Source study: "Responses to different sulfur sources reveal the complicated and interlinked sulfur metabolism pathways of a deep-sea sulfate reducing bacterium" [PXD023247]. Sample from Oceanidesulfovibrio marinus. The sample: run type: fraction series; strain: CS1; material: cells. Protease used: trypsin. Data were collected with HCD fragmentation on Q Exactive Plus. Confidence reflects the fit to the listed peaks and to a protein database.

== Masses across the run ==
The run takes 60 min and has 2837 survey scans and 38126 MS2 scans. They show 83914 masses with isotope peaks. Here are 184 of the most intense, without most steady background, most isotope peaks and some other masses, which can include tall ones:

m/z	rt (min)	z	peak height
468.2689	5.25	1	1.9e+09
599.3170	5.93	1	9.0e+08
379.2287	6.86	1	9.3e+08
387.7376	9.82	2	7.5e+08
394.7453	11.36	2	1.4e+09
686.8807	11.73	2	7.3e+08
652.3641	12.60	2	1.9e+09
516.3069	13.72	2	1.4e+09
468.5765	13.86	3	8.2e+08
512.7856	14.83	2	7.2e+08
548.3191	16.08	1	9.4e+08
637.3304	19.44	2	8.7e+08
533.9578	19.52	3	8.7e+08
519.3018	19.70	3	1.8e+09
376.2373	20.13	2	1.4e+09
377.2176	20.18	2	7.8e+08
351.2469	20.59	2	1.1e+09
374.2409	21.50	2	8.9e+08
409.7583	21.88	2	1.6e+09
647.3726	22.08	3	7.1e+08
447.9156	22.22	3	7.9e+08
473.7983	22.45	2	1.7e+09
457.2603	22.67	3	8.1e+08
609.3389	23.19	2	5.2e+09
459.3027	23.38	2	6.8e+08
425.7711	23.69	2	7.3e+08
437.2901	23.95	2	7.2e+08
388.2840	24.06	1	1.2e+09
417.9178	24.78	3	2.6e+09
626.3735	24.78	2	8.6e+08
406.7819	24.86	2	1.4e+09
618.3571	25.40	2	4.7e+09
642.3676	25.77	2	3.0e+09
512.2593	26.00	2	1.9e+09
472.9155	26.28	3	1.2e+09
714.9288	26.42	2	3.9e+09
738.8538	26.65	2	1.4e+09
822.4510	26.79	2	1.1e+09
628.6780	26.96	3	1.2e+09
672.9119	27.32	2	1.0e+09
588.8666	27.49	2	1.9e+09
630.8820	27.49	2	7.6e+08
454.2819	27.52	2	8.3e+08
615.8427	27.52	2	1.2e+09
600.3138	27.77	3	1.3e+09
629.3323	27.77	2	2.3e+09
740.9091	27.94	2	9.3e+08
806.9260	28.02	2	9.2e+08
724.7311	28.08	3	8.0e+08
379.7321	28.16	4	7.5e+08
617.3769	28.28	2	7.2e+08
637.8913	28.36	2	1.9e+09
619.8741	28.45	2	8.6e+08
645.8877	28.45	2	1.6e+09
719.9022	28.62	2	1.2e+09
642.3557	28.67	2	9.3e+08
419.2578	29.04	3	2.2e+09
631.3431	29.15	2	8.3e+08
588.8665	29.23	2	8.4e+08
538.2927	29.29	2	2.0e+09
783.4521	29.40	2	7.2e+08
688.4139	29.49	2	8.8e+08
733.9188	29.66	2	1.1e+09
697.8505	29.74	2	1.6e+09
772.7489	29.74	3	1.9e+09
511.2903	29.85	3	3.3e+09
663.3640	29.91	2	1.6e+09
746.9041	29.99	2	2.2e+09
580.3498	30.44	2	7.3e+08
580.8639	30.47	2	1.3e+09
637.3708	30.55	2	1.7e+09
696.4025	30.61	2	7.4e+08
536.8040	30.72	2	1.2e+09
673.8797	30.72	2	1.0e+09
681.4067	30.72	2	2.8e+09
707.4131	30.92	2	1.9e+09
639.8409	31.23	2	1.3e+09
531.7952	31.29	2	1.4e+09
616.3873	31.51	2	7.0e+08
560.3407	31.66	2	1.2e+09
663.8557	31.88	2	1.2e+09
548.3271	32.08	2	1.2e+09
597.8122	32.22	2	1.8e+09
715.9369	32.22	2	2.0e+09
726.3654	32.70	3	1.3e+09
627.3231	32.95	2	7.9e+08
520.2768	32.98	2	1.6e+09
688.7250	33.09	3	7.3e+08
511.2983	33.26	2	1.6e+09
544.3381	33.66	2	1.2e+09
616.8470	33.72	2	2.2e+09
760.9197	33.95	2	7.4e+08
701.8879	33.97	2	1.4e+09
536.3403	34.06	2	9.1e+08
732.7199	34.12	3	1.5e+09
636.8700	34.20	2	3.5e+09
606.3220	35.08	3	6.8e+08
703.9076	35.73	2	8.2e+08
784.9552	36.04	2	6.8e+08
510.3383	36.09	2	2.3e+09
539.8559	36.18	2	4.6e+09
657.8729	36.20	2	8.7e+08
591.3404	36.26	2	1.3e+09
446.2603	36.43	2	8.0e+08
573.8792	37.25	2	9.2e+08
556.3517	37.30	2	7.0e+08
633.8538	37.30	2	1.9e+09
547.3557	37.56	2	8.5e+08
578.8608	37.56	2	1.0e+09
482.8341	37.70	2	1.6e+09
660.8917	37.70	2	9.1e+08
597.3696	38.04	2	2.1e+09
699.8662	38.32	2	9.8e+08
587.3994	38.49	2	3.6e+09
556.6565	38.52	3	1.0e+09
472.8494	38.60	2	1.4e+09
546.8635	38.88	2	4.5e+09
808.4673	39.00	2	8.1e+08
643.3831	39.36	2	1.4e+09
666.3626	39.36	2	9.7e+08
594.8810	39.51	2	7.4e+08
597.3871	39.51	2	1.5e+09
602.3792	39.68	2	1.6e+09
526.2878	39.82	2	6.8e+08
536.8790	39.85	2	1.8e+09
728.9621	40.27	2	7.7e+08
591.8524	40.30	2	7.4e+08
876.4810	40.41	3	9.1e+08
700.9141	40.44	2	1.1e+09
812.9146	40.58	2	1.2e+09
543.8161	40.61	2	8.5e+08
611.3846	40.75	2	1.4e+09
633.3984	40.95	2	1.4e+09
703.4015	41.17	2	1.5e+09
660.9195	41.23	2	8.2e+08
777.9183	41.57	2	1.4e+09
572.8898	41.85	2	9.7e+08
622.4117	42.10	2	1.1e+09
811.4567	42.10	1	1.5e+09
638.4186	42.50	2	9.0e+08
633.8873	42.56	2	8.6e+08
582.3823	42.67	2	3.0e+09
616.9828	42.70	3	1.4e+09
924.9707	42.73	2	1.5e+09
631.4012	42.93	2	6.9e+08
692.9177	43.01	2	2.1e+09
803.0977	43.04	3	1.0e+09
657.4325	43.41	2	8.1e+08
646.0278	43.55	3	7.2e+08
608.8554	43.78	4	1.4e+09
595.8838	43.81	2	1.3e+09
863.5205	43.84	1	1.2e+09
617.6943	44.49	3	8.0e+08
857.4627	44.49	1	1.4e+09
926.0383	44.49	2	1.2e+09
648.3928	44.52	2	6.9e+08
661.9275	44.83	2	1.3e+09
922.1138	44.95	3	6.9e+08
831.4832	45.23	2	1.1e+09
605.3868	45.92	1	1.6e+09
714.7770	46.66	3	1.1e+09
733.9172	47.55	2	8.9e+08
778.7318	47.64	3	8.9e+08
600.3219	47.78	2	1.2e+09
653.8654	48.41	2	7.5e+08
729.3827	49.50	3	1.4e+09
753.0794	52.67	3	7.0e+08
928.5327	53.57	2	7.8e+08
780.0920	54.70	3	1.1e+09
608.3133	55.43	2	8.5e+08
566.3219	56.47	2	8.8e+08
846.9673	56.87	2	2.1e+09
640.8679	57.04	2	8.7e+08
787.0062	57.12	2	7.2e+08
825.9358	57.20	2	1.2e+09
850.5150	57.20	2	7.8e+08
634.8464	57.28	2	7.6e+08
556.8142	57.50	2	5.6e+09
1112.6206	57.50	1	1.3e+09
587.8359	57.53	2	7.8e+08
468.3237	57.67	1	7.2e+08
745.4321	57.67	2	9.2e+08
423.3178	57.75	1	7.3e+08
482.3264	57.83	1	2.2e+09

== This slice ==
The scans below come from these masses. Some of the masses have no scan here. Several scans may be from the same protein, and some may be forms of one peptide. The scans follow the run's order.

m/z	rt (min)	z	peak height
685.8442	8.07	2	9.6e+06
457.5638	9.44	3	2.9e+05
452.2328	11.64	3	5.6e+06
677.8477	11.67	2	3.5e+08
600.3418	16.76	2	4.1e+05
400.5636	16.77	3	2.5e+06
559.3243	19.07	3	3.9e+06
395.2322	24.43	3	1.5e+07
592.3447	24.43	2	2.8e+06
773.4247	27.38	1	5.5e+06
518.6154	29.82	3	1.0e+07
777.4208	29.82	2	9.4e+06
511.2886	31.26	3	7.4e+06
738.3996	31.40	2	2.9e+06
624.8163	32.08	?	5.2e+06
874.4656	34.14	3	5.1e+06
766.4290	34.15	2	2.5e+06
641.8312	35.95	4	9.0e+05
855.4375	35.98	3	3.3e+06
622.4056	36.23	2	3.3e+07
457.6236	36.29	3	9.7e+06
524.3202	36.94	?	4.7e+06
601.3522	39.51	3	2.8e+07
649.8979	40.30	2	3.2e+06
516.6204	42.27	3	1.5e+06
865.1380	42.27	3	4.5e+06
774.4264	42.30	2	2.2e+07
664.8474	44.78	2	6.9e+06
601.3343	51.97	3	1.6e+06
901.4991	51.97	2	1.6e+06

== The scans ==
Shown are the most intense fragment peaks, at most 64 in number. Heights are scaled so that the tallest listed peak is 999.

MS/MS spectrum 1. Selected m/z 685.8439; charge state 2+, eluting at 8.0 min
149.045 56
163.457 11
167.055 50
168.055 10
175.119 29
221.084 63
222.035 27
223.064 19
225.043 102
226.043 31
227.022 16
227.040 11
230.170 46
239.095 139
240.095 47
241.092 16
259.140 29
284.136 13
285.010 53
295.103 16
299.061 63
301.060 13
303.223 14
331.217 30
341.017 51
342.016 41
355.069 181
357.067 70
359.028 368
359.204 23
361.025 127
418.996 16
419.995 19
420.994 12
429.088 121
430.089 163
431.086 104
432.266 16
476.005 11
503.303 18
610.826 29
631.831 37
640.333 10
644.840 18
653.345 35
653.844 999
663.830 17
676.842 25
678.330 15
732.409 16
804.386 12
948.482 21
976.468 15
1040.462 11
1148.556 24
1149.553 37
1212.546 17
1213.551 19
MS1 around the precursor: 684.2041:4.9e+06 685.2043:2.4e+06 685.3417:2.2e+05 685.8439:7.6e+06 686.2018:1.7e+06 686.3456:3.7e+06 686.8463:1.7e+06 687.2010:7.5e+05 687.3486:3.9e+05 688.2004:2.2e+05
Peak identities: y(1) = 175.119 | whole tag = 230.170 | y(2)-NH3 = 259.140 | a(1) = 303.223 | b(1) = 331.217 | y(3)-CH4SO = 359.204 | b(2) = 432.266 | b(3) = 503.303 | precursor-CH4SO++ = 653.844 | precursor-H2O++ = 676.842 | b(6) = 732.409 | y(8)-CH4SO = 804.386 | b(8) = 948.482 | y(10)-CH4SO = 976.468 | y(10) = 1040.462
Putative peptide: [TMT6plex]-TTAGTASEM[Oxidation]TR (75%)

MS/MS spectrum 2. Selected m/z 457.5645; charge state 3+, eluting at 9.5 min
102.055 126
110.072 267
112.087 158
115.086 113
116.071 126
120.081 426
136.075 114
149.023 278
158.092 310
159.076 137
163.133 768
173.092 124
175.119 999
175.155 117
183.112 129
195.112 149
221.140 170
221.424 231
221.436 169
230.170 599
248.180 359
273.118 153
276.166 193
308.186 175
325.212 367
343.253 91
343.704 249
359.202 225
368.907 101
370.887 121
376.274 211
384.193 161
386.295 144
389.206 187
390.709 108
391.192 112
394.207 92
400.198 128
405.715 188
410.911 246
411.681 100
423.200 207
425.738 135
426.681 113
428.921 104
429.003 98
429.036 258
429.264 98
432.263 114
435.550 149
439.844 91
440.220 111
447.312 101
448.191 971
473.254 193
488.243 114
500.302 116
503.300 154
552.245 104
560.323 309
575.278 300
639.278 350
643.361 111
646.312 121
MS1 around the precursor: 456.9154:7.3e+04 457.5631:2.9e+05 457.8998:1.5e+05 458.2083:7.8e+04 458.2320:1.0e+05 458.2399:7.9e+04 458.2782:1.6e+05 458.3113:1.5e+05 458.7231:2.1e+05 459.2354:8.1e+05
Peak identities: imm(E) = 102.055 | imm(R-NH3) = 112.087 | y(1)-NH3 = 158.092 | y(1) = 175.119 | whole tag = 230.170 | y(2) = 276.166 | y(3)-CH4SO = 359.202 | y(3) = 423.200 | b(2) = 432.263 | y(4)-CH4SO = 488.243 | b(3) = 503.300 | y(4) = 552.245 | b(4) = 560.323 | y(5)-CH4SO = 575.278 | y(5) = 639.278 | b(5)-H2O = 643.361 | y(6)-CH4SO = 646.312
Putative peptide: [TMT6plex]-TTAGTASEM[Oxidation]TR (99%)

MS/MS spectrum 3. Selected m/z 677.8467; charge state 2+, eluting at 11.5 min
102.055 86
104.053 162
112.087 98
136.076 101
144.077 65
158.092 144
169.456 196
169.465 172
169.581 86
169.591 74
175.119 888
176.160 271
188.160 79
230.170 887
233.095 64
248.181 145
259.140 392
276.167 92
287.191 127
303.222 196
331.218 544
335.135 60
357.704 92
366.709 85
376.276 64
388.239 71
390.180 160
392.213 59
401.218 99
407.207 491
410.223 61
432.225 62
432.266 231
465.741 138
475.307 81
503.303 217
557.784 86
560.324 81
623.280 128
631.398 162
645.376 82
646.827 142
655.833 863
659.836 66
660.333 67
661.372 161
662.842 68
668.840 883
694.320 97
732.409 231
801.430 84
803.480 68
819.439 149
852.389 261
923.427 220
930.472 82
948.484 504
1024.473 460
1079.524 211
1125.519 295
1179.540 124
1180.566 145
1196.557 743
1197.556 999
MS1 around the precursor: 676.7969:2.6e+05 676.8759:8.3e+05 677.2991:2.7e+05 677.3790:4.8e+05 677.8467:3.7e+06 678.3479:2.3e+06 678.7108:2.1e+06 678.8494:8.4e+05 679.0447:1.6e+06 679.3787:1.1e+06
Relative to scan 2, this peptide measures about 15.99 Da lighter. Shared peaks include that scan's b(2), b(3), b(4), y(1) and y(2). Moved by the same mass: that scan's y(3) to 407.207, y(5) to 623.280.
Peak identities: imm(E) = 102.055 | imm(M) = 104.053 | imm(R-NH3) = 112.087 | y(1)-NH3 = 158.092 | y(1) = 175.119 | whole tag = 230.170 | int MT = 233.095 | y(2)-NH3 = 259.140 | y(2) = 276.167 | a(1) = 303.222 | b(1) = 331.218 | y(3)-NH3 = 390.180 | y(3) = 407.207 | b(2) = 432.266 | a(3) = 475.307 | b(3) = 503.303 | b(4) = 560.324 | y(5) = 623.280 | b(5) = 661.372 | precursor-H2O++ = 668.840 | y(6) = 694.320 | b(6) = 732.409 | b(7)-H2O = 801.430 | b(7) = 819.439 | y(8) = 852.389 | y(9) = 923.427 | b(8)-H2O = 930.472 | b(8) = 948.484 | y(10) = 1024.473 | b(9) = 1079.524 | b(10) = 1180.566
Putative peptide: [TMT6plex]-TTAGTASEMTR (99%)

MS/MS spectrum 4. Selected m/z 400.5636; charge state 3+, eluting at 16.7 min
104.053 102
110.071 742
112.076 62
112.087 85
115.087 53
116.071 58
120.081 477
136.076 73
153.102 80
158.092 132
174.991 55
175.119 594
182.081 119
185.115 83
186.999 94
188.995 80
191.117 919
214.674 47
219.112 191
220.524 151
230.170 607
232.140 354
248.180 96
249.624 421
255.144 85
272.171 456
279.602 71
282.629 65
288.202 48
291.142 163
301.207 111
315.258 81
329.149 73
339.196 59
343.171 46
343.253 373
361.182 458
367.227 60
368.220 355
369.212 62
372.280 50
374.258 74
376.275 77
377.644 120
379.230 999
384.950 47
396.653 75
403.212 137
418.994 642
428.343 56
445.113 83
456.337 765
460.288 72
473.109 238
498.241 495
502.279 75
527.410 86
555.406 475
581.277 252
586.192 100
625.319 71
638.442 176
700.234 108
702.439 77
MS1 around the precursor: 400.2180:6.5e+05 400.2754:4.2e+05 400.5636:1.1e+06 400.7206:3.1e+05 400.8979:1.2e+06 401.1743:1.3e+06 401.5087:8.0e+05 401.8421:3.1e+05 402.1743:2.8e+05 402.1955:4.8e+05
Peak identities: imm(M) = 104.053 | imm(H) = 110.071 | imm(R-NH3) = 112.087 | y(1)-NH3 = 158.092 | y(1) = 175.119 | whole tag = 230.170 | y(2) = 232.140 | y(4)++ = 249.624 | a(1) = 315.258 | y(3)-H2O = 343.171 | b(1) = 343.253 | y(3) = 361.182 | precursor-CH4SO+++ = 379.230 | a(2) = 428.343 | b(2) = 456.337 | y(4) = 498.241 | a(3) = 527.410 | b(3) = 555.406 | y(5)-CH4SO = 581.277 | b(4)-CH4SO = 638.442 | b(4) = 702.439
Putative peptide: [TMT6plex]-IIVM[Oxidation]HEGR (99%)

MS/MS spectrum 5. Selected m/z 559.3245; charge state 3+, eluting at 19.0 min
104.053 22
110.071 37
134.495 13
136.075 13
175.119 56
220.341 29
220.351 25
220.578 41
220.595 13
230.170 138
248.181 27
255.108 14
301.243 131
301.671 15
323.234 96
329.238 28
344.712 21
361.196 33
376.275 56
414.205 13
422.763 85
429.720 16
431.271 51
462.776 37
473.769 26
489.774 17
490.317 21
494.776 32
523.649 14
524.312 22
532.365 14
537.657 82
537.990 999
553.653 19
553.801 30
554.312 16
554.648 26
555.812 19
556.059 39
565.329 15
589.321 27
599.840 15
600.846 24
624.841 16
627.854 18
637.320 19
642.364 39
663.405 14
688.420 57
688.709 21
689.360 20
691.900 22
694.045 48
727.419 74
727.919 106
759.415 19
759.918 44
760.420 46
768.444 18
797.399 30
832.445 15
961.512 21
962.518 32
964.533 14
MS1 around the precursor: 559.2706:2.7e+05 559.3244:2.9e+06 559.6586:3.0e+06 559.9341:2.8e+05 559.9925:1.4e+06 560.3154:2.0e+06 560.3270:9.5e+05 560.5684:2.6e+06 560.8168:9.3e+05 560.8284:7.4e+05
Peak identities: imm(M) = 104.053 | whole tag = 230.170 | a(1) = 301.243 | b(1) = 329.238 | y(4)++ = 344.712 | y(1) = 376.275 | y(5)++ = 422.763 | y(2) = 490.317 | b(7)++ = 494.776 | precursor-CH4SO+++ = 537.990 | precursor-NH3+++ = 553.653 | y(8)++ = 565.329 | y(9)++ = 600.846 | y(4) = 688.420 | b(6)-CH4SO = 768.444 | b(6) = 832.445
Putative peptide: [TMT6plex]-VM[Oxidation]AGLDRPTNK[TMT6plex] (99%)

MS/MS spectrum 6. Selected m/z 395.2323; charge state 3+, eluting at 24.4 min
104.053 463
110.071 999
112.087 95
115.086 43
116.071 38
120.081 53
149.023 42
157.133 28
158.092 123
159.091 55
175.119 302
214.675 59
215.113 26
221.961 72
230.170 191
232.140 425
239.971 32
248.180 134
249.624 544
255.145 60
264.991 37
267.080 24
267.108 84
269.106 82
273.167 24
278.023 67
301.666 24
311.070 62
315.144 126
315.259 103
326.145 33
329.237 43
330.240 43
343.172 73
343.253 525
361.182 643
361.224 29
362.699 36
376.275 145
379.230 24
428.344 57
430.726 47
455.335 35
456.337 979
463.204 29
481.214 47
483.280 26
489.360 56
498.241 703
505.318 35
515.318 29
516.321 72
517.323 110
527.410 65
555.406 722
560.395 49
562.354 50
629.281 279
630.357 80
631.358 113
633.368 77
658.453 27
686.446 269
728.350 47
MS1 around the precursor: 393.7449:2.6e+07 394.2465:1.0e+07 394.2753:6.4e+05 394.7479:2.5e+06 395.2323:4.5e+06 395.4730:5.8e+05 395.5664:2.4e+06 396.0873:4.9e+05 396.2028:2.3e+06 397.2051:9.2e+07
Relative to scan 4, this peptide measures about 15.99 Da lighter. Shared peaks include that scan's b(1), b(2), b(3), y(1), y(2), y(3), y(4) and y(4)++. Shifted by that mass: scan 4's b(4) to 686.446.
Peak identities: imm(M) = 104.053 | imm(H) = 110.071 | imm(R-NH3) = 112.087 | y(1)-NH3 = 158.092 | y(1) = 175.119 | y(2)-NH3 = 215.113 | whole tag = 230.170 | y(2) = 232.140 | y(4)++ = 249.624 | int HE = 267.108 | int MH = 269.106 | y(5)++ = 315.144 | a(1) = 315.259 | y(3)-H2O = 343.172 | b(1) = 343.253 | y(3) = 361.182 | a(2) = 428.344 | b(2) = 456.337 | y(4)-NH3 = 481.214 | y(4) = 498.241 | a(3) = 527.410 | b(3) = 555.406 | y(5) = 629.281 | a(4) = 658.453 | b(4) = 686.446 | y(6) = 728.350
Putative peptide: [TMT6plex]-IIVMHEGR (99%)

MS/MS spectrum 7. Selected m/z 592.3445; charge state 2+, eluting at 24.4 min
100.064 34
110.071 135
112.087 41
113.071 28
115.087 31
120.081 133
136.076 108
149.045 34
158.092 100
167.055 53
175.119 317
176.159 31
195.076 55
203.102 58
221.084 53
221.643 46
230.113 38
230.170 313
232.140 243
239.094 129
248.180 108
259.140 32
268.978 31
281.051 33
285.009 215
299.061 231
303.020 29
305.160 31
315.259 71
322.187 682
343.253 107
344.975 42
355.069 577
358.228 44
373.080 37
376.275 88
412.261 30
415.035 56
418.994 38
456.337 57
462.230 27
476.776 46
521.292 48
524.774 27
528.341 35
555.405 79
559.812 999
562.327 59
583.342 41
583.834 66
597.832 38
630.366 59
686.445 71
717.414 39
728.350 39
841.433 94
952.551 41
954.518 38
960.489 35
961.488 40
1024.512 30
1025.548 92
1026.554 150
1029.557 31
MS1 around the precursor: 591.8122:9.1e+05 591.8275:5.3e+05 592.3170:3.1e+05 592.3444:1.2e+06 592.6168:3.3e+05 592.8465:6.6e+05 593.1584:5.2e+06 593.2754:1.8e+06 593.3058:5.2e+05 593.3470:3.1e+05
Same neutral mass as scan 6, in a different charge state and at about the same time. The peaks in common include scan 6's b(1), b(2), b(3), b(4), y(1), y(2) and y(6).
Peak identities: imm(H) = 110.071 | imm(R-NH3) = 112.087 | y(1)-NH3 = 158.092 | y(1) = 175.119 | whole tag = 230.170 | y(2) = 232.140 | a(1) = 315.259 | b(1) = 343.253 | b(2) = 456.337 | b(6)++ = 476.776 | b(3) = 555.405 | precursor-H2O++ = 583.342 | precursor-NH3++ = 583.834 | b(4) = 686.445 | y(6) = 728.350 | y(7) = 841.433 | b(6) = 952.551
Putative peptide: [TMT6plex]-IIVMHEGR (99%)

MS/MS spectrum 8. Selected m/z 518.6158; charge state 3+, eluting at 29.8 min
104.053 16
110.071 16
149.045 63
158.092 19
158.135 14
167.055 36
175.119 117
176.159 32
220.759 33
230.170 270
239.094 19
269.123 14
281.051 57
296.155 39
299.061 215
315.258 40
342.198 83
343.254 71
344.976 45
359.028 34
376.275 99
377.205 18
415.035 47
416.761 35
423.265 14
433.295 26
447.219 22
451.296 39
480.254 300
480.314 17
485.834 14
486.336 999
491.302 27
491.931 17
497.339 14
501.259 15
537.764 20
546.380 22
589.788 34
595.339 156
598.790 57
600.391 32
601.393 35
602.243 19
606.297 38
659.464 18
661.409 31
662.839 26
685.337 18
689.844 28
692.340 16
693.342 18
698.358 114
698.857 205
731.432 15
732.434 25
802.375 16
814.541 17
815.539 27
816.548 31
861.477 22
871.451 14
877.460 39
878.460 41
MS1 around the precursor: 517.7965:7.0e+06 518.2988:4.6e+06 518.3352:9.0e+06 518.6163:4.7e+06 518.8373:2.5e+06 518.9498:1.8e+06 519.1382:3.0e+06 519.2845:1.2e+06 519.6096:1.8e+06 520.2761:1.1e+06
Peak identities: imm(H) = 110.071 | whole tag = 230.170 | a(1) = 315.258 | b(1) = 343.254 | y(1) = 376.275 | b(5)++ = 447.219 | y(6)++ = 480.254 | b(2) = 480.314 | y(2) = 491.302 | y(7)++ = 537.764 | b(8)++ = 589.788 | b(3) = 595.339 | y(8)++ = 606.297 | y(4) = 661.409
Putative peptide: [TMT6plex]-IHDFEGIDK[TMT6plex] and a sodium ion in place of a proton (+21.982 Da), position not fixed by the fragments (90%)

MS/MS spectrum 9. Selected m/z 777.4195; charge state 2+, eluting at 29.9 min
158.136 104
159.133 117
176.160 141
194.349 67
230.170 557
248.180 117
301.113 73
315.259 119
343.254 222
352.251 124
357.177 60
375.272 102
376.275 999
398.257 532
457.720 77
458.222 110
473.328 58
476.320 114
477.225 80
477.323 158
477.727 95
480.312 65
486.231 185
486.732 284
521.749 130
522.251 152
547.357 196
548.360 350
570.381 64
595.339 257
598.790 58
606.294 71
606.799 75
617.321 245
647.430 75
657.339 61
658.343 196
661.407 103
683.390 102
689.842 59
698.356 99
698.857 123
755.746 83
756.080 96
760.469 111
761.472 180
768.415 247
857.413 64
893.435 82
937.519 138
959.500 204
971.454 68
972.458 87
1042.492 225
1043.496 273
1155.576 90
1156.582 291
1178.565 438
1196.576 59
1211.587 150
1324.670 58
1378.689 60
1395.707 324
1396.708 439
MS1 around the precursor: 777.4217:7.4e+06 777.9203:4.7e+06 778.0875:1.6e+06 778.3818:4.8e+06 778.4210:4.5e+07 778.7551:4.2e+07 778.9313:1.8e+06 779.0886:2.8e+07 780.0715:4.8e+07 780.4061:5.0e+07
Same neutral mass as scan 8, at another charge and at about the same time. The peaks in common include scan 8's b(1), b(2), b(3), y(1), y(4) and y(8)++.
Peak identities: whole tag = 230.170 | a(1) = 315.259 | b(1) = 343.254 | y(1) = 376.275 | b(2) = 480.312 | b(3) = 595.339 | y(8)++ = 606.294 | y(8)++ 13C = 606.799 | y(4) = 661.407 | precursor-H2O++ = 768.415 | b(5) = 893.435 | y(6) = 959.500 | b(8) = 1178.565 | y(8) = 1211.587
Putative peptide: [TMT6plex]-IHDFEGIDK[TMT6plex] with a sodium ion in place of a proton (+21.982 Da); the site is not settled (90%)

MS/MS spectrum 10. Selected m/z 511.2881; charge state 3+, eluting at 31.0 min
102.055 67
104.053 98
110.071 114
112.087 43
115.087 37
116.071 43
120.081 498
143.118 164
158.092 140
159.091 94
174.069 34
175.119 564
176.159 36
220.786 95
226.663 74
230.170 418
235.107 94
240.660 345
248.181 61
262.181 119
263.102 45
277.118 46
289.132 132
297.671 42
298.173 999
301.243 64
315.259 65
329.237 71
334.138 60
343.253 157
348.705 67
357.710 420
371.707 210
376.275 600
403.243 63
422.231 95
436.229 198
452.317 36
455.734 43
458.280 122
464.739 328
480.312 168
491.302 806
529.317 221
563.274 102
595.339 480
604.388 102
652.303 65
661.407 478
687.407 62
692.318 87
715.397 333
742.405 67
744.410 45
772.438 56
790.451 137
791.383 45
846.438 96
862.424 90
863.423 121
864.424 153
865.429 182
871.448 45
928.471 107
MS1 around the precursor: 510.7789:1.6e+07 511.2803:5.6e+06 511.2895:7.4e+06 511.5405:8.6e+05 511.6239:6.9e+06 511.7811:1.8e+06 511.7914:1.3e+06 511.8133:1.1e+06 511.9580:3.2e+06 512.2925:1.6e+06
Compared with scan 9, the neutral mass is about 21.98 Da lighter. Shared peaks include scan 9's b(1), b(2), b(3), y(1) and y(4). Shifted by that mass: that scan's b(5) to 871.448.
Peak identities: imm(E) = 102.055 | imm(H) = 110.071 | imm(F) = 120.081 | whole tag = 230.170 | int DF-CO = 235.107 | b(2)++ = 240.660 | int DF = 263.102 | int FE = 277.118 | b(3)++ = 298.173 | a(1) = 315.259 | int FEG = 334.138 | b(1) = 343.253 | b(4)++ = 371.707 | y(1) = 376.275 | b(5)++ = 436.229 | a(2) = 452.317 | b(6)-H2O++ = 455.734 | b(6)++ = 464.739 | b(2) = 480.312 | y(2) = 491.302 | b(3) = 595.339 | y(3) = 604.388 | y(4) = 661.407 | b(4) = 742.405 | y(5)-H2O = 772.438 | y(5) = 790.451 | b(5) = 871.448 | b(6) = 928.471
Putative peptide: [TMT6plex]-IHDFEGIDK[TMT6plex] (99%)

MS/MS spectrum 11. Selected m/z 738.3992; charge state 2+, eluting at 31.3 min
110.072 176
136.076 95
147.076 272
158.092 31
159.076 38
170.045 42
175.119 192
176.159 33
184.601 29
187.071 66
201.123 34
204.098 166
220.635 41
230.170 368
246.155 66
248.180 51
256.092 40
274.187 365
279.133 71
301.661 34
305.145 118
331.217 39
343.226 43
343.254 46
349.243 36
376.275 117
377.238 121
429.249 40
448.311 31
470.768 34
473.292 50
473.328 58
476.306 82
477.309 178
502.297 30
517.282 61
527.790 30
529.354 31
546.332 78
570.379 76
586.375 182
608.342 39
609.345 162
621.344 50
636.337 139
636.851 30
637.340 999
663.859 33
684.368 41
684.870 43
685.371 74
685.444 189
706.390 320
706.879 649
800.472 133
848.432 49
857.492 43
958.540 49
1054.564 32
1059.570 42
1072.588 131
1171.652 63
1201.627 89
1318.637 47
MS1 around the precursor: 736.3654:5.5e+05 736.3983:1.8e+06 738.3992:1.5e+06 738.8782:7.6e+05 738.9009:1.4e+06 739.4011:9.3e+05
Peak identities: y(1) = 147.076 | y(2)-NH3 = 187.071 | y(2) = 204.098 | whole tag = 230.170 | y(3) = 305.145 | b(3) = 473.292 | b(4) = 586.375 | b(5) = 685.444 | b(6) = 800.472 | b(7) = 857.492 | b(8) = 958.540 | b(9)-H2O = 1054.564 | b(9) = 1072.588 | b(10) = 1171.652
Putative peptide: [TMT6plex]-GSVLVDGTNVTGQ (99%)

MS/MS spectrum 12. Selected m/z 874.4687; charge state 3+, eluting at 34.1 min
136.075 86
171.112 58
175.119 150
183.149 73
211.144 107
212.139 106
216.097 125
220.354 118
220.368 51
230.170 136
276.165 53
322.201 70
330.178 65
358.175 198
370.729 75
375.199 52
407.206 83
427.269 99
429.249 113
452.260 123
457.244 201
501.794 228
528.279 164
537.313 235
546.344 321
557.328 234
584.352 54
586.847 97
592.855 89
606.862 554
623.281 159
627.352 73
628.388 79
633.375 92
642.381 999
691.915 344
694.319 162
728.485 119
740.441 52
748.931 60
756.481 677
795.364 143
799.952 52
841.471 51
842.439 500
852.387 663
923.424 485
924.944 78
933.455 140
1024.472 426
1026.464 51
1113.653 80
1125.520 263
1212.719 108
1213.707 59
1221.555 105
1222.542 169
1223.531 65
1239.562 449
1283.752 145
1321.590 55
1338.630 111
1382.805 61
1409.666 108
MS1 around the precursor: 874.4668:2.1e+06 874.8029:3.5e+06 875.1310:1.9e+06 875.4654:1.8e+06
Compared with scan 3, the neutral mass is about 1266.71 Da heavier. Shared peaks include scan 3's y(1), y(2), y(3), y(5), y(6), y(8), y(9) and y(10).
Peak identities: imm(Y) = 136.075 | int VA = 171.112 | y(1) = 175.119 | int PL-CO = 183.149 | int PL = 211.144 | int NT = 216.097 | whole tag = 230.170 | y(2) = 276.165 | b(4)++ = 322.201 | int PPY = 358.175 | y(3) = 407.206 | b(6)++ = 427.269 | int PPYV = 457.244 | int PPYVA = 528.279 | b(3) = 546.344 | b(8)++ = 557.328 | b(9)++ = 606.862 | y(5) = 623.281 | int PPYVAV = 627.352 | b(10)-H2O++ = 633.375 | b(10)++ = 642.381 | b(11)++ = 691.915 | y(6) = 694.319 | a(5) = 728.485 | b(12)++ = 748.931 | b(5) = 756.481 | y(7) = 795.364 | b(14)-NH3++ = 841.471 | y(8) = 852.387 | y(9) = 923.424 | y(18)-NH3++ = 924.944 | y(18)++ = 933.455 | y(10) = 1024.472 | b(8) = 1113.653 | y(11) = 1125.520 | b(9) = 1212.719 | y(12)-H2O = 1221.555 | y(12)-NH3 = 1222.542 | y(12) = 1239.562 | b(10) = 1283.752 | y(13) = 1338.630 | y(14) = 1409.666
Putative peptide: STK[TMT6plex]PLPPYVAVNTTAGTASEMTR (99%)

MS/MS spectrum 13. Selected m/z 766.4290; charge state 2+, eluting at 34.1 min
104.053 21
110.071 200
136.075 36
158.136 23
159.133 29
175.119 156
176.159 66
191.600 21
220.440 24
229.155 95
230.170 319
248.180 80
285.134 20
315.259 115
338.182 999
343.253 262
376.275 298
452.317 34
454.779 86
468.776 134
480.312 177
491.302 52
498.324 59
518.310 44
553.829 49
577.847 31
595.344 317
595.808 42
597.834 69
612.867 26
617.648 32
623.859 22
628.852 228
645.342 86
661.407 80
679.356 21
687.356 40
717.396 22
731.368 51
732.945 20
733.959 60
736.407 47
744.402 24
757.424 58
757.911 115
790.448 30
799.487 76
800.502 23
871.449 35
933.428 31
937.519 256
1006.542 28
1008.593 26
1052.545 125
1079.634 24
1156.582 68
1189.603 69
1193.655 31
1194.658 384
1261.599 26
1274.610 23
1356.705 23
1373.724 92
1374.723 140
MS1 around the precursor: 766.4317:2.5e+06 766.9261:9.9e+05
Same neutral mass as scan 10, in a different charge state, but 3 min later. Recurring here: that scan's b(1), b(2), b(3), b(5), y(1), y(2), y(4) and y(5).
Peak identities: imm(H) = 110.071 | whole tag = 230.170 | a(1) = 315.259 | b(1) = 343.253 | y(1) = 376.275 | a(2) = 452.317 | b(2) = 480.312 | y(2) = 491.302 | b(3) = 595.344 | y(4) = 661.407 | precursor-H2O++ = 757.424 | precursor-NH3++ = 757.911 | y(5) = 790.448 | b(5) = 871.449 | y(6) = 937.519 | y(7) = 1052.545 | b(8) = 1156.582 | y(8) = 1189.603
Putative peptide: [TMT6plex]-IHDFEGIDK[TMT6plex] (99%)

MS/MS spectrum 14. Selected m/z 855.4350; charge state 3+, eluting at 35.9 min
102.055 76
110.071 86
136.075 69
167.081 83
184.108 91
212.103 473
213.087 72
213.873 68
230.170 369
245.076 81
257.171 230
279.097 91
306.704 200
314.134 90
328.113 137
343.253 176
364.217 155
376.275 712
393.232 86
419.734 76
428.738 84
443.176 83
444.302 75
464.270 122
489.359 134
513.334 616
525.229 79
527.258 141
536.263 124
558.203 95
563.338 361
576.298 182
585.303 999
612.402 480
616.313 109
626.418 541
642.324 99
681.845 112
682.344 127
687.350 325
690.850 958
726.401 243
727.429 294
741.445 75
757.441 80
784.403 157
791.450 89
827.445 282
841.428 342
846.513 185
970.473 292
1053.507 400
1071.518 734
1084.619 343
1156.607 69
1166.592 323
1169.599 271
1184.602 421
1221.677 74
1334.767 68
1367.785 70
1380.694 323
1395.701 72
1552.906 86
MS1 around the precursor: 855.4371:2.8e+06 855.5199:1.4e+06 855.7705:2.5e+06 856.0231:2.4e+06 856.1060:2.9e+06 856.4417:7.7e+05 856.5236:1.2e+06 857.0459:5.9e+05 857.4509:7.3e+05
Peak identities: imm(E) = 102.055 | imm(H) = 110.071 | imm(Y) = 136.075 | int PN-CO = 184.108 | int PN = 212.103 | whole tag = 230.170 | int DE = 245.076 | y(2)++ = 257.171 | int YD = 279.097 | y(3)++ = 306.704 | int PTD = 314.134 | y(4)++ = 364.217 | y(1) = 376.275 | b(1) = 393.232 | y(5)-H2O++ = 419.734 | y(5)++ = 428.738 | int PTDE = 443.176 | b(2) = 464.270 | y(2) = 513.334 | int PNPTD = 525.229 | int PTDEN[Deamidated] = 558.203 | b(3) = 563.338 | y(8)-H2O++ = 576.298 | y(8)++ = 585.303 | y(3) = 612.402 | y(9)++ = 642.324 | y(10)-H2O++ = 681.845 | y(10)-H2O++ 13C = 682.344 | y(10)++ = 690.850 | b(4) = 726.401 | y(4) = 727.429 | b(5) = 841.428 | b(6) = 970.473 | b(7)-H2O = 1053.507 | b(7) = 1071.518 | a(8) = 1156.607 | b(8)-H2O = 1166.592 | y(8) = 1169.599 | b(8) = 1184.602 | y(10) = 1380.694 | b(10) = 1395.701
Putative peptide: [TMT6plex]-YAVYDETIPNPTDEN[Deamidated]VHK[TMT6plex] (99%)

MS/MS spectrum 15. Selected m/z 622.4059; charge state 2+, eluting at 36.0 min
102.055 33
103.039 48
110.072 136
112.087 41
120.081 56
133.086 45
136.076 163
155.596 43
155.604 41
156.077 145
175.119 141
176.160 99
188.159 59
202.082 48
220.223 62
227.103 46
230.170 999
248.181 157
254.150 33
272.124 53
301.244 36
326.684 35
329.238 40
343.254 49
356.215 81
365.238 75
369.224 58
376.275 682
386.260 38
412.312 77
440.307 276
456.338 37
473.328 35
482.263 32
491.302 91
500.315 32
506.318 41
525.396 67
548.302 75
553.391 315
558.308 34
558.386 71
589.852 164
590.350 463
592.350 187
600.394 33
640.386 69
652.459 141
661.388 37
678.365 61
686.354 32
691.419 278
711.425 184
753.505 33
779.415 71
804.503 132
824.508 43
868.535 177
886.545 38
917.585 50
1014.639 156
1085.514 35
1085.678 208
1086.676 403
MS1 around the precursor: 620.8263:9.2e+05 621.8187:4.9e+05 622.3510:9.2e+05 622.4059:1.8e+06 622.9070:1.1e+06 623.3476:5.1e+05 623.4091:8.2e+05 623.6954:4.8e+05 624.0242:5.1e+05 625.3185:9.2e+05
Peak identities: whole tag = 230.170 | y(1) = 376.275 | a(2) = 412.312 | b(2) = 440.307 | y(2) = 491.302 | a(3) = 525.396 | b(3) = 553.391 | y(3) = 592.350 | b(4) = 652.459 | y(4) = 691.419 | b(5) = 753.505 | y(5) = 804.503 | b(6) = 868.535 | y(6) = 917.585
Putative peptide: [TMT6plex]-PLIVTDK[TMT6plex] (99%)

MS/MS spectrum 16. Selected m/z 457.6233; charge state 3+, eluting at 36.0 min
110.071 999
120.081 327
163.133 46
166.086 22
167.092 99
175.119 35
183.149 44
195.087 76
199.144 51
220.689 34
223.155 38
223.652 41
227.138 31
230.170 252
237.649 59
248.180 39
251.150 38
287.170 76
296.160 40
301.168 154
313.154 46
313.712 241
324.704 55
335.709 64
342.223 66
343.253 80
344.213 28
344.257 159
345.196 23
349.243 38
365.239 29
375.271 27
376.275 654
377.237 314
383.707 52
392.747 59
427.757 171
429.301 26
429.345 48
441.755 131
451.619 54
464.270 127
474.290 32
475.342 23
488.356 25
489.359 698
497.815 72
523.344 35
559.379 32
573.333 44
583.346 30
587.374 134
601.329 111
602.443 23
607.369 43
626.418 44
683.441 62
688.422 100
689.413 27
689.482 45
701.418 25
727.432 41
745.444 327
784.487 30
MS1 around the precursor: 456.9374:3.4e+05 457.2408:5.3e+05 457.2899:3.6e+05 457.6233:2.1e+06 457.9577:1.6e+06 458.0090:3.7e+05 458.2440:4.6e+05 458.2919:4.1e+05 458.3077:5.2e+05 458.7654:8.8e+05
Peak identities: imm(H) = 110.071 | imm(F) = 120.081 | int GH-CO = 167.092 | int GH = 195.087 | int HL-CO = 223.155 | whole tag = 230.170 | int HL = 251.150 | y(3)++ = 313.712 | y(4)++ = 342.223 | a(1) = 349.243 | y(1) = 376.275 | b(1) = 377.237 | y(5)++ = 392.747 | b(6)++ = 441.755 | precursor-H2O+++ = 451.619 | b(2) = 474.290 | y(2) = 489.359 | y(7)++ = 497.815 | a(3) = 559.379 | b(3) = 587.374 | y(3) = 626.418 | y(4) = 683.441 | b(4) = 688.422 | b(5)-H2O = 727.432 | b(5) = 745.444 | y(5) = 784.487
Putative peptide: [TMT6plex]-FPLTGHLK[TMT6plex] (99%)

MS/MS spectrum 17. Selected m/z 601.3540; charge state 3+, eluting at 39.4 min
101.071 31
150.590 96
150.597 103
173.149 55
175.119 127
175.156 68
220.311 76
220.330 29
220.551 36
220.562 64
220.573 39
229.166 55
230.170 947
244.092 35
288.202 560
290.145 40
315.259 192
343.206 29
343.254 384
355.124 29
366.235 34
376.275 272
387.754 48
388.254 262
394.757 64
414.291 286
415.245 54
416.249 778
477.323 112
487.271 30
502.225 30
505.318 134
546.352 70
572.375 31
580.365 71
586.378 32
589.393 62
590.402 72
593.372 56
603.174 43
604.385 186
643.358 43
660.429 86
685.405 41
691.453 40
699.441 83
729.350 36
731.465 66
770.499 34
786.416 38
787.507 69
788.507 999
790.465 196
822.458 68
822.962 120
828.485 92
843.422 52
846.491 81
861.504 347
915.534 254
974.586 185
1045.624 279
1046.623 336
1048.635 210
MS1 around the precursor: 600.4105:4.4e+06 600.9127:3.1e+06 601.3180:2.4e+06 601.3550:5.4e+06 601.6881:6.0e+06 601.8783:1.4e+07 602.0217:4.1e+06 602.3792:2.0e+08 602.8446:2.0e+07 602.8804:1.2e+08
Peak identities: y(1) = 175.119 | whole tag = 230.170 | y(4)++ = 387.754 | b(3) = 487.271 | y(10)-NH3++ = 685.405 | b(6) = 786.416
Putative peptide: [TMT6plex]-DAAEVALEEIK[TMT6plex]R (90%)

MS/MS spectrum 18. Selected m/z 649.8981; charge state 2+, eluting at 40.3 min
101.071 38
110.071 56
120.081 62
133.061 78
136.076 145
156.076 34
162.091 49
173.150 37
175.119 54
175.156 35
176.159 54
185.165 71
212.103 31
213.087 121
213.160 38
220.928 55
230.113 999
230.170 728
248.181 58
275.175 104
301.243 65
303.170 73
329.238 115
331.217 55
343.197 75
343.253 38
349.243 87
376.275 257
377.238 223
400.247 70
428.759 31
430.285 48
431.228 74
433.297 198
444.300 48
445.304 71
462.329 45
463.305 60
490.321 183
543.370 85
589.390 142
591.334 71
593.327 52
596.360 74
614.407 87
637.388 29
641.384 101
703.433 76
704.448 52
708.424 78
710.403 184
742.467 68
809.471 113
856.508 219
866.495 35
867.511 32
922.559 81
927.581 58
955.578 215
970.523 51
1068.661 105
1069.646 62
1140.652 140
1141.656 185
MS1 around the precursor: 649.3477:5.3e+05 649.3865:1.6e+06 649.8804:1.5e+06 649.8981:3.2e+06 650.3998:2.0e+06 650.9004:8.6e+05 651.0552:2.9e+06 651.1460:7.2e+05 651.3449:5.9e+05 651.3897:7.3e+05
Peak identities: imm(F) = 120.081 | imm(Y) = 136.076 | whole tag = 230.170 | a(1) = 349.243 | y(1) = 376.275 | b(1) = 377.238 | y(2) = 433.297 | a(2) = 462.329 | b(2) = 490.321 | b(3) = 589.390 | y(3) = 596.360 | precursor-NH3++ = 641.384 | b(4) = 703.433 | y(4) = 710.403 | y(5) = 809.471 | b(5) = 866.495 | y(6) = 922.559
Putative peptide: [TMT6plex]-FLVNYGK[TMT6plex] (99%)

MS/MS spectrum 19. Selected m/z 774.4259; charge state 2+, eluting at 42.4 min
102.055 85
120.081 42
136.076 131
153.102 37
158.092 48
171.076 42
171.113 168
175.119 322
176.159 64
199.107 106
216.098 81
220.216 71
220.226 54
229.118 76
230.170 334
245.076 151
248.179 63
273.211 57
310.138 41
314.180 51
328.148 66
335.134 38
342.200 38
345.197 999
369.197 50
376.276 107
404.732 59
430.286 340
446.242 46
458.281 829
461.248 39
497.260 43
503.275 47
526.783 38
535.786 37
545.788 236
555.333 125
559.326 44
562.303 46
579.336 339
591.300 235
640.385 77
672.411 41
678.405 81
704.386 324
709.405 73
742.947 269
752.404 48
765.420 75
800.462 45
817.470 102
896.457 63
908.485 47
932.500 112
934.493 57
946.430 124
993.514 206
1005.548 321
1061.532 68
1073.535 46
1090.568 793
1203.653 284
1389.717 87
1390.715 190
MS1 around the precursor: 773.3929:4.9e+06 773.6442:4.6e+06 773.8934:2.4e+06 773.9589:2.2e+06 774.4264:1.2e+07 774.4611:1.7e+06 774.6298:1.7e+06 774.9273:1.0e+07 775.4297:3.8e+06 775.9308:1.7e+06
Peak identities: imm(F) = 120.081 | imm(Y) = 136.076 | y(1)-NH3 = 158.092 | y(1) = 175.119 | whole tag = 230.170 | y(3)-NH3 = 314.180 | b(1) = 345.197 | a(2) = 430.286 | b(2) = 458.281 | y(4)-NH3 = 461.248 | y(9)++ = 497.260 | y(10)++ = 545.788 | b(3) = 555.333 | y(5)-NH3 = 562.303 | b(5) = 709.405 | precursor-H2O++ = 765.420 | y(8) = 896.457 | y(9) = 993.514 | y(10)-NH3 = 1073.535 | y(10) = 1090.568 | y(11) = 1203.653
Putative peptide: [TMT6plex]-DLPPGPYTFGVR (99%)

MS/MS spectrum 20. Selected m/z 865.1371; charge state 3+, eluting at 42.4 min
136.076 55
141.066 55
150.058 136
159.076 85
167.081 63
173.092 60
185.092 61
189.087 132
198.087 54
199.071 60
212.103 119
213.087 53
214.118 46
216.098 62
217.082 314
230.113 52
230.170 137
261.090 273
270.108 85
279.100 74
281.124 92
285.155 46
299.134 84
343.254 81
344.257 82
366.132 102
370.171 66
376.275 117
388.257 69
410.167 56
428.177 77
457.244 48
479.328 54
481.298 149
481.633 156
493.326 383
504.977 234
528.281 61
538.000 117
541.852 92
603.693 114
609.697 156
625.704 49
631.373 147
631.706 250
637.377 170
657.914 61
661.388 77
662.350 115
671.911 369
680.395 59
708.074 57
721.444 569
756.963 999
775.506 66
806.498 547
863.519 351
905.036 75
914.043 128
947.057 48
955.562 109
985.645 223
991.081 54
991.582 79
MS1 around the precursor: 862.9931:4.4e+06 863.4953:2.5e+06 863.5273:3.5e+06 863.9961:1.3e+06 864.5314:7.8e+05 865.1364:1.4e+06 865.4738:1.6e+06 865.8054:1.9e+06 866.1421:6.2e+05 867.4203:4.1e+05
Peak identities: imm(Y) = 136.076 | int GT-H2O = 141.066 | y(1) = 150.058 | int GT = 159.076 | int TA = 173.092 | int SE-CO = 189.087 | int NT-H2O = 198.087 | int SE-H2O = 199.071 | int TAG-H2O = 212.103 | int VN = 214.118 | int NT = 216.098 | int SE = 217.082 | int TAG = 230.113 | whole tag = 230.170 | y(2)-H2O = 261.090 | y(2) = 279.100 | int AVN = 285.155 | y(3) = 366.132 | b(3)++ = 388.257 | int PPYV = 457.244 | b(5)++ = 493.326 | int PPYVA = 528.281 | b(6)++ = 541.852 | b(8)++ = 671.911 | b(9)++ = 721.444 | b(10)++ = 756.963 | b(3) = 775.506 | b(11)++ = 806.498 | b(12)++ = 863.519 | b(13)-H2O++ = 905.036 | b(13)++ = 914.043 | b(14)-H2O++ = 955.562 | b(5) = 985.645 | b(15)-H2O++ = 991.081 | b(15)-H2O++ 13C = 991.582
Putative peptide: [TMT6plex]-STK[TMT6plex]PLPPYVAVNTTAGTASEM (99%)

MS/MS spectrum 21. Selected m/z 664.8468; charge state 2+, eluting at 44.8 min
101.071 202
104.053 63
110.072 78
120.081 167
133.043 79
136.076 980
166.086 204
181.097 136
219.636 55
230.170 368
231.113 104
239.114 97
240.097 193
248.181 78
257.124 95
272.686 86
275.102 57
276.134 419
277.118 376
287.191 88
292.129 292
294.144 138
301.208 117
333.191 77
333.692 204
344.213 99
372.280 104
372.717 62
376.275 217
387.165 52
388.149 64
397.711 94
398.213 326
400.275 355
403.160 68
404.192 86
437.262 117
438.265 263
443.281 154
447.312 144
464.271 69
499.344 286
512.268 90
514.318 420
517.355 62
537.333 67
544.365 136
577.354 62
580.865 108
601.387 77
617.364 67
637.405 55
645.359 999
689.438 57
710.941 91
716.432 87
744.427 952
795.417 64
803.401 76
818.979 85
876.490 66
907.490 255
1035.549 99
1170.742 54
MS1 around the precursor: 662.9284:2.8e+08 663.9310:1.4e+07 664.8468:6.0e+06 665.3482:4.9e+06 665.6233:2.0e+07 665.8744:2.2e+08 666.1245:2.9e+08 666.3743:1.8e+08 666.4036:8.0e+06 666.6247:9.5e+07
Peak identities: imm(Q) = 101.071 | imm(M) = 104.053 | imm(F) = 120.081 | imm(Y) = 136.076 | y(1) = 166.086 | whole tag = 230.170 | int QQ = 257.124 | y(2)-H2O = 276.134 | y(2)-NH3 = 277.118 | int YQ = 292.129 | y(2) = 294.144 | b(1) = 344.213 | y(3)-H2O = 404.192 | b(2) = 443.281 | b(3) = 514.318 | a(4) = 617.364 | b(4) = 645.359 | a(5) = 716.432 | b(5) = 744.427 | b(6) = 907.490 | b(7) = 1035.549
Putative peptide: [TMT6plex]-NVAMVYQQF (99%)

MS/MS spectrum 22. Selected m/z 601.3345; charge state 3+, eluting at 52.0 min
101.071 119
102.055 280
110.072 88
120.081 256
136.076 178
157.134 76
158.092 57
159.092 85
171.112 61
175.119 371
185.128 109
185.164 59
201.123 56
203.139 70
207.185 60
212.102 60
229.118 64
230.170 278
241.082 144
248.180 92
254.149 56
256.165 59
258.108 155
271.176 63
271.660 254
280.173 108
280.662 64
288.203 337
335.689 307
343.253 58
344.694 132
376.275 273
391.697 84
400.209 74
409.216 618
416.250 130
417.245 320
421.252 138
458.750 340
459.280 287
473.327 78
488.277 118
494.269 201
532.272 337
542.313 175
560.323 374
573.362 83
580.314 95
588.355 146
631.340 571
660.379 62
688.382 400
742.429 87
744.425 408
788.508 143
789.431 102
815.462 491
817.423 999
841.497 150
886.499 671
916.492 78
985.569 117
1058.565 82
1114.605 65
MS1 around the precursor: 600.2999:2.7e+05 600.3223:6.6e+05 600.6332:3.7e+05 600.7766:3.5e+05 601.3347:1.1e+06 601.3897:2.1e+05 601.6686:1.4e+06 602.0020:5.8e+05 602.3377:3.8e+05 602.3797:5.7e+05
Peak identities: imm(Q) = 101.071 | imm(E) = 102.055 | int AL-CO = 157.134 | y(1)-NH3 = 158.092 | int VA = 171.112 | y(1) = 175.119 | int AL = 185.128 | int EV-CO = 201.123 | int EV = 229.118 | whole tag = 230.170 | int AAL = 256.165 | int QE = 258.108 | y(2)-NH3 = 271.176 | y(2) = 288.203 | y(3) = 417.245 | b(3) = 459.280 | y(4) = 532.272 | b(4)-H2O = 542.313 | b(4) = 560.323 | y(5) = 631.340 | b(5) = 688.382 | y(6) = 744.425 | a(6) = 789.431 | y(7) = 815.462 | b(6) = 817.423 | y(8) = 886.499 | b(7) = 916.492 | y(9) = 985.569 | b(9) = 1058.565 | y(10) = 1114.605
Putative peptide: [TMT6plex]-TGATQEVAALVDELR (99%)

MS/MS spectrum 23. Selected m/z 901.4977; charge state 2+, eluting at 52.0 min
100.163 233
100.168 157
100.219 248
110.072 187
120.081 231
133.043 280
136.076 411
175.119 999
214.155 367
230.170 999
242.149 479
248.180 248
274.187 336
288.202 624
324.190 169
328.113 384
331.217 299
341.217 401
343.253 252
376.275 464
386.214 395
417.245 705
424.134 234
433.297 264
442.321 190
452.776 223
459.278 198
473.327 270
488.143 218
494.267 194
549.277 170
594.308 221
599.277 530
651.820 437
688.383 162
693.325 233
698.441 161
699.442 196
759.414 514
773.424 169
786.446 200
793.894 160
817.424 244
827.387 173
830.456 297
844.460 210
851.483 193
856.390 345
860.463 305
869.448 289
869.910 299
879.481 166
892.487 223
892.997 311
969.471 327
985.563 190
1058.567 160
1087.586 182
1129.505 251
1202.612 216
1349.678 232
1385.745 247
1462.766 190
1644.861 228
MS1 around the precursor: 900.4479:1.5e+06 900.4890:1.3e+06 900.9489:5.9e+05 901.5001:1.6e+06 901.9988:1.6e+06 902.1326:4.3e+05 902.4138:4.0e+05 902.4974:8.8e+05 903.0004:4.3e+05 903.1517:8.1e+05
Same neutral mass as scan 22, in a different charge state and at about the same time. Recurring here: scan 22's b(3), b(5), b(6), b(9), y(1), y(2), y(3) and y(9).
Peak identities: y(1) = 175.119 | whole tag = 230.170 | int VAA = 242.149 | y(2) = 288.202 | b(1) = 331.217 | y(3) = 417.245 | b(3) = 459.278 | b(5) = 688.383 | b(6) = 817.424 | precursor-H2O++ = 892.487 | y(9) = 985.563 | b(9) = 1058.567 | b(12) = 1385.745
Putative peptide: [TMT6plex]-TGATQEVAALVDELR (99%)

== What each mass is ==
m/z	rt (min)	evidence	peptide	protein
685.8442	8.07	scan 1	[TMT6plex]-TTAGTASEM[Oxidation]TR (uncertain)	Iron-containing alcohol dehydrogenase (A0A6P1Z9T4), if the peptide is right
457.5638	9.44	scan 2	[TMT6plex]-TTAGTASEM[Oxidation]TR	Iron-containing alcohol dehydrogenase (A0A6P1Z9T4)
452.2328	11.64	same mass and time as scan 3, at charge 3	[TMT6plex]-TTAGTASEMTR	Iron-containing alcohol dehydrogenase (A0A6P1Z9T4)
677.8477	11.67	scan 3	[TMT6plex]-TTAGTASEMTR	Iron-containing alcohol dehydrogenase (A0A6P1Z9T4)
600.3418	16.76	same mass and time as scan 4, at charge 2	[TMT6plex]-IIVM[Oxidation]HEGR	ABC transporter (A0A6P1ZCE5)
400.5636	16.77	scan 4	[TMT6plex]-IIVM[Oxidation]HEGR	ABC transporter (A0A6P1ZCE5)
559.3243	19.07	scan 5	[TMT6plex]-VM[Oxidation]AGLDRPTNK[TMT6plex]	ABC transporter (A0A6P1ZCE5)
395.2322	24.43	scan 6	[TMT6plex]-IIVMHEGR	ABC transporter (A0A6P1ZCE5)
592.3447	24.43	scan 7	[TMT6plex]-IIVMHEGR	ABC transporter (A0A6P1ZCE5)
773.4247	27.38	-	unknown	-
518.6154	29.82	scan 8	[TMT6plex]-IHDFEGIDK[TMT6plex] and a sodium ion in place of a proton (+21.982 Da), position not fixed by the fragments	Iron-containing alcohol dehydrogenase (A0A6P1Z9T4)
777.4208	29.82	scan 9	[TMT6plex]-IHDFEGIDK[TMT6plex], carrying a sodium ion in place of a proton (+21.982 Da) at an undetermined site	Iron-containing alcohol dehydrogenase (A0A6P1Z9T4)
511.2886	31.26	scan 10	[TMT6plex]-IHDFEGIDK[TMT6plex]	Iron-containing alcohol dehydrogenase (A0A6P1Z9T4)
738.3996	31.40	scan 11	[TMT6plex]-GSVLVDGTNVTGQ	ABC transporter (A0A6P1ZCE5)
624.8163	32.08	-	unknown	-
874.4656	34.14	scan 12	STK[TMT6plex]PLPPYVAVNTTAGTASEMTR	Iron-containing alcohol dehydrogenase (A0A6P1Z9T4)
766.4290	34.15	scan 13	[TMT6plex]-IHDFEGIDK[TMT6plex]	Iron-containing alcohol dehydrogenase (A0A6P1Z9T4)
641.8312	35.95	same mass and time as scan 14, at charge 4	[TMT6plex]-YAVYDETIPNPTDEN[Deamidated]VHK[TMT6plex]	Iron-containing alcohol dehydrogenase (A0A6P1Z9T4)
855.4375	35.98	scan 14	[TMT6plex]-YAVYDETIPNPTDEN[Deamidated]VHK[TMT6plex]	Iron-containing alcohol dehydrogenase (A0A6P1Z9T4)
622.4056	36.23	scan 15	[TMT6plex]-PLIVTDK[TMT6plex]	Iron-containing alcohol dehydrogenase (A0A6P1Z9T4)
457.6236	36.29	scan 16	[TMT6plex]-FPLTGHLK[TMT6plex]	ABC transporter (A0A6P1ZCE5)
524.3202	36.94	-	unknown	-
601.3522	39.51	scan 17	[TMT6plex]-DAAEVALEEIK[TMT6plex]R	Iron-containing alcohol dehydrogenase (A0A6P1Z9T4)
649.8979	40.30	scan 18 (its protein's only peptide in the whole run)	[TMT6plex]-FLVNYGK[TMT6plex]	murB (rests on one peptide)
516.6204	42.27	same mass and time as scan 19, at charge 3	[TMT6plex]-DLPPGPYTFGVR	ABC transporter (A0A6P1ZCE5)
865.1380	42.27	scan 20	[TMT6plex]-STK[TMT6plex]PLPPYVAVNTTAGTASEM	Iron-containing alcohol dehydrogenase (A0A6P1Z9T4)
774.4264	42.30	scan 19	[TMT6plex]-DLPPGPYTFGVR	ABC transporter (A0A6P1ZCE5)
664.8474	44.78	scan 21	[TMT6plex]-NVAMVYQQF	ABC transporter (A0A6P1ZCE5)
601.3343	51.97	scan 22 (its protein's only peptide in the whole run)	[TMT6plex]-TGATQEVAALVDELR	Transcriptional regulator (A0ABX6NFQ4) (rests on one peptide)
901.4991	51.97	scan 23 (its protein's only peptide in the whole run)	[TMT6plex]-TGATQEVAALVDELR	Transcriptional regulator (A0ABX6NFQ4) (rests on one peptide)

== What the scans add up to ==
- Scans 2, 3, 8, 9, 10, 12, 13, 14, 15, 17 and 20: 7 peptides of Iron-containing alcohol dehydrogenase (DQK91_21595, A0A6P1Z9T4). These scans cover residues 38-44, 66-83, 121-152 and 322-333 of its 393 residues. Scan 1 may belong here too.
- Scans 4, 5, 6, 7, 11, 16, 19 and 21: 6 peptides of ABC transporter (DQK91_16805, A0A6P1ZCE5). These scans cover residues 47-70, 76-84, 202-209 and 257-276 of its 358 residues.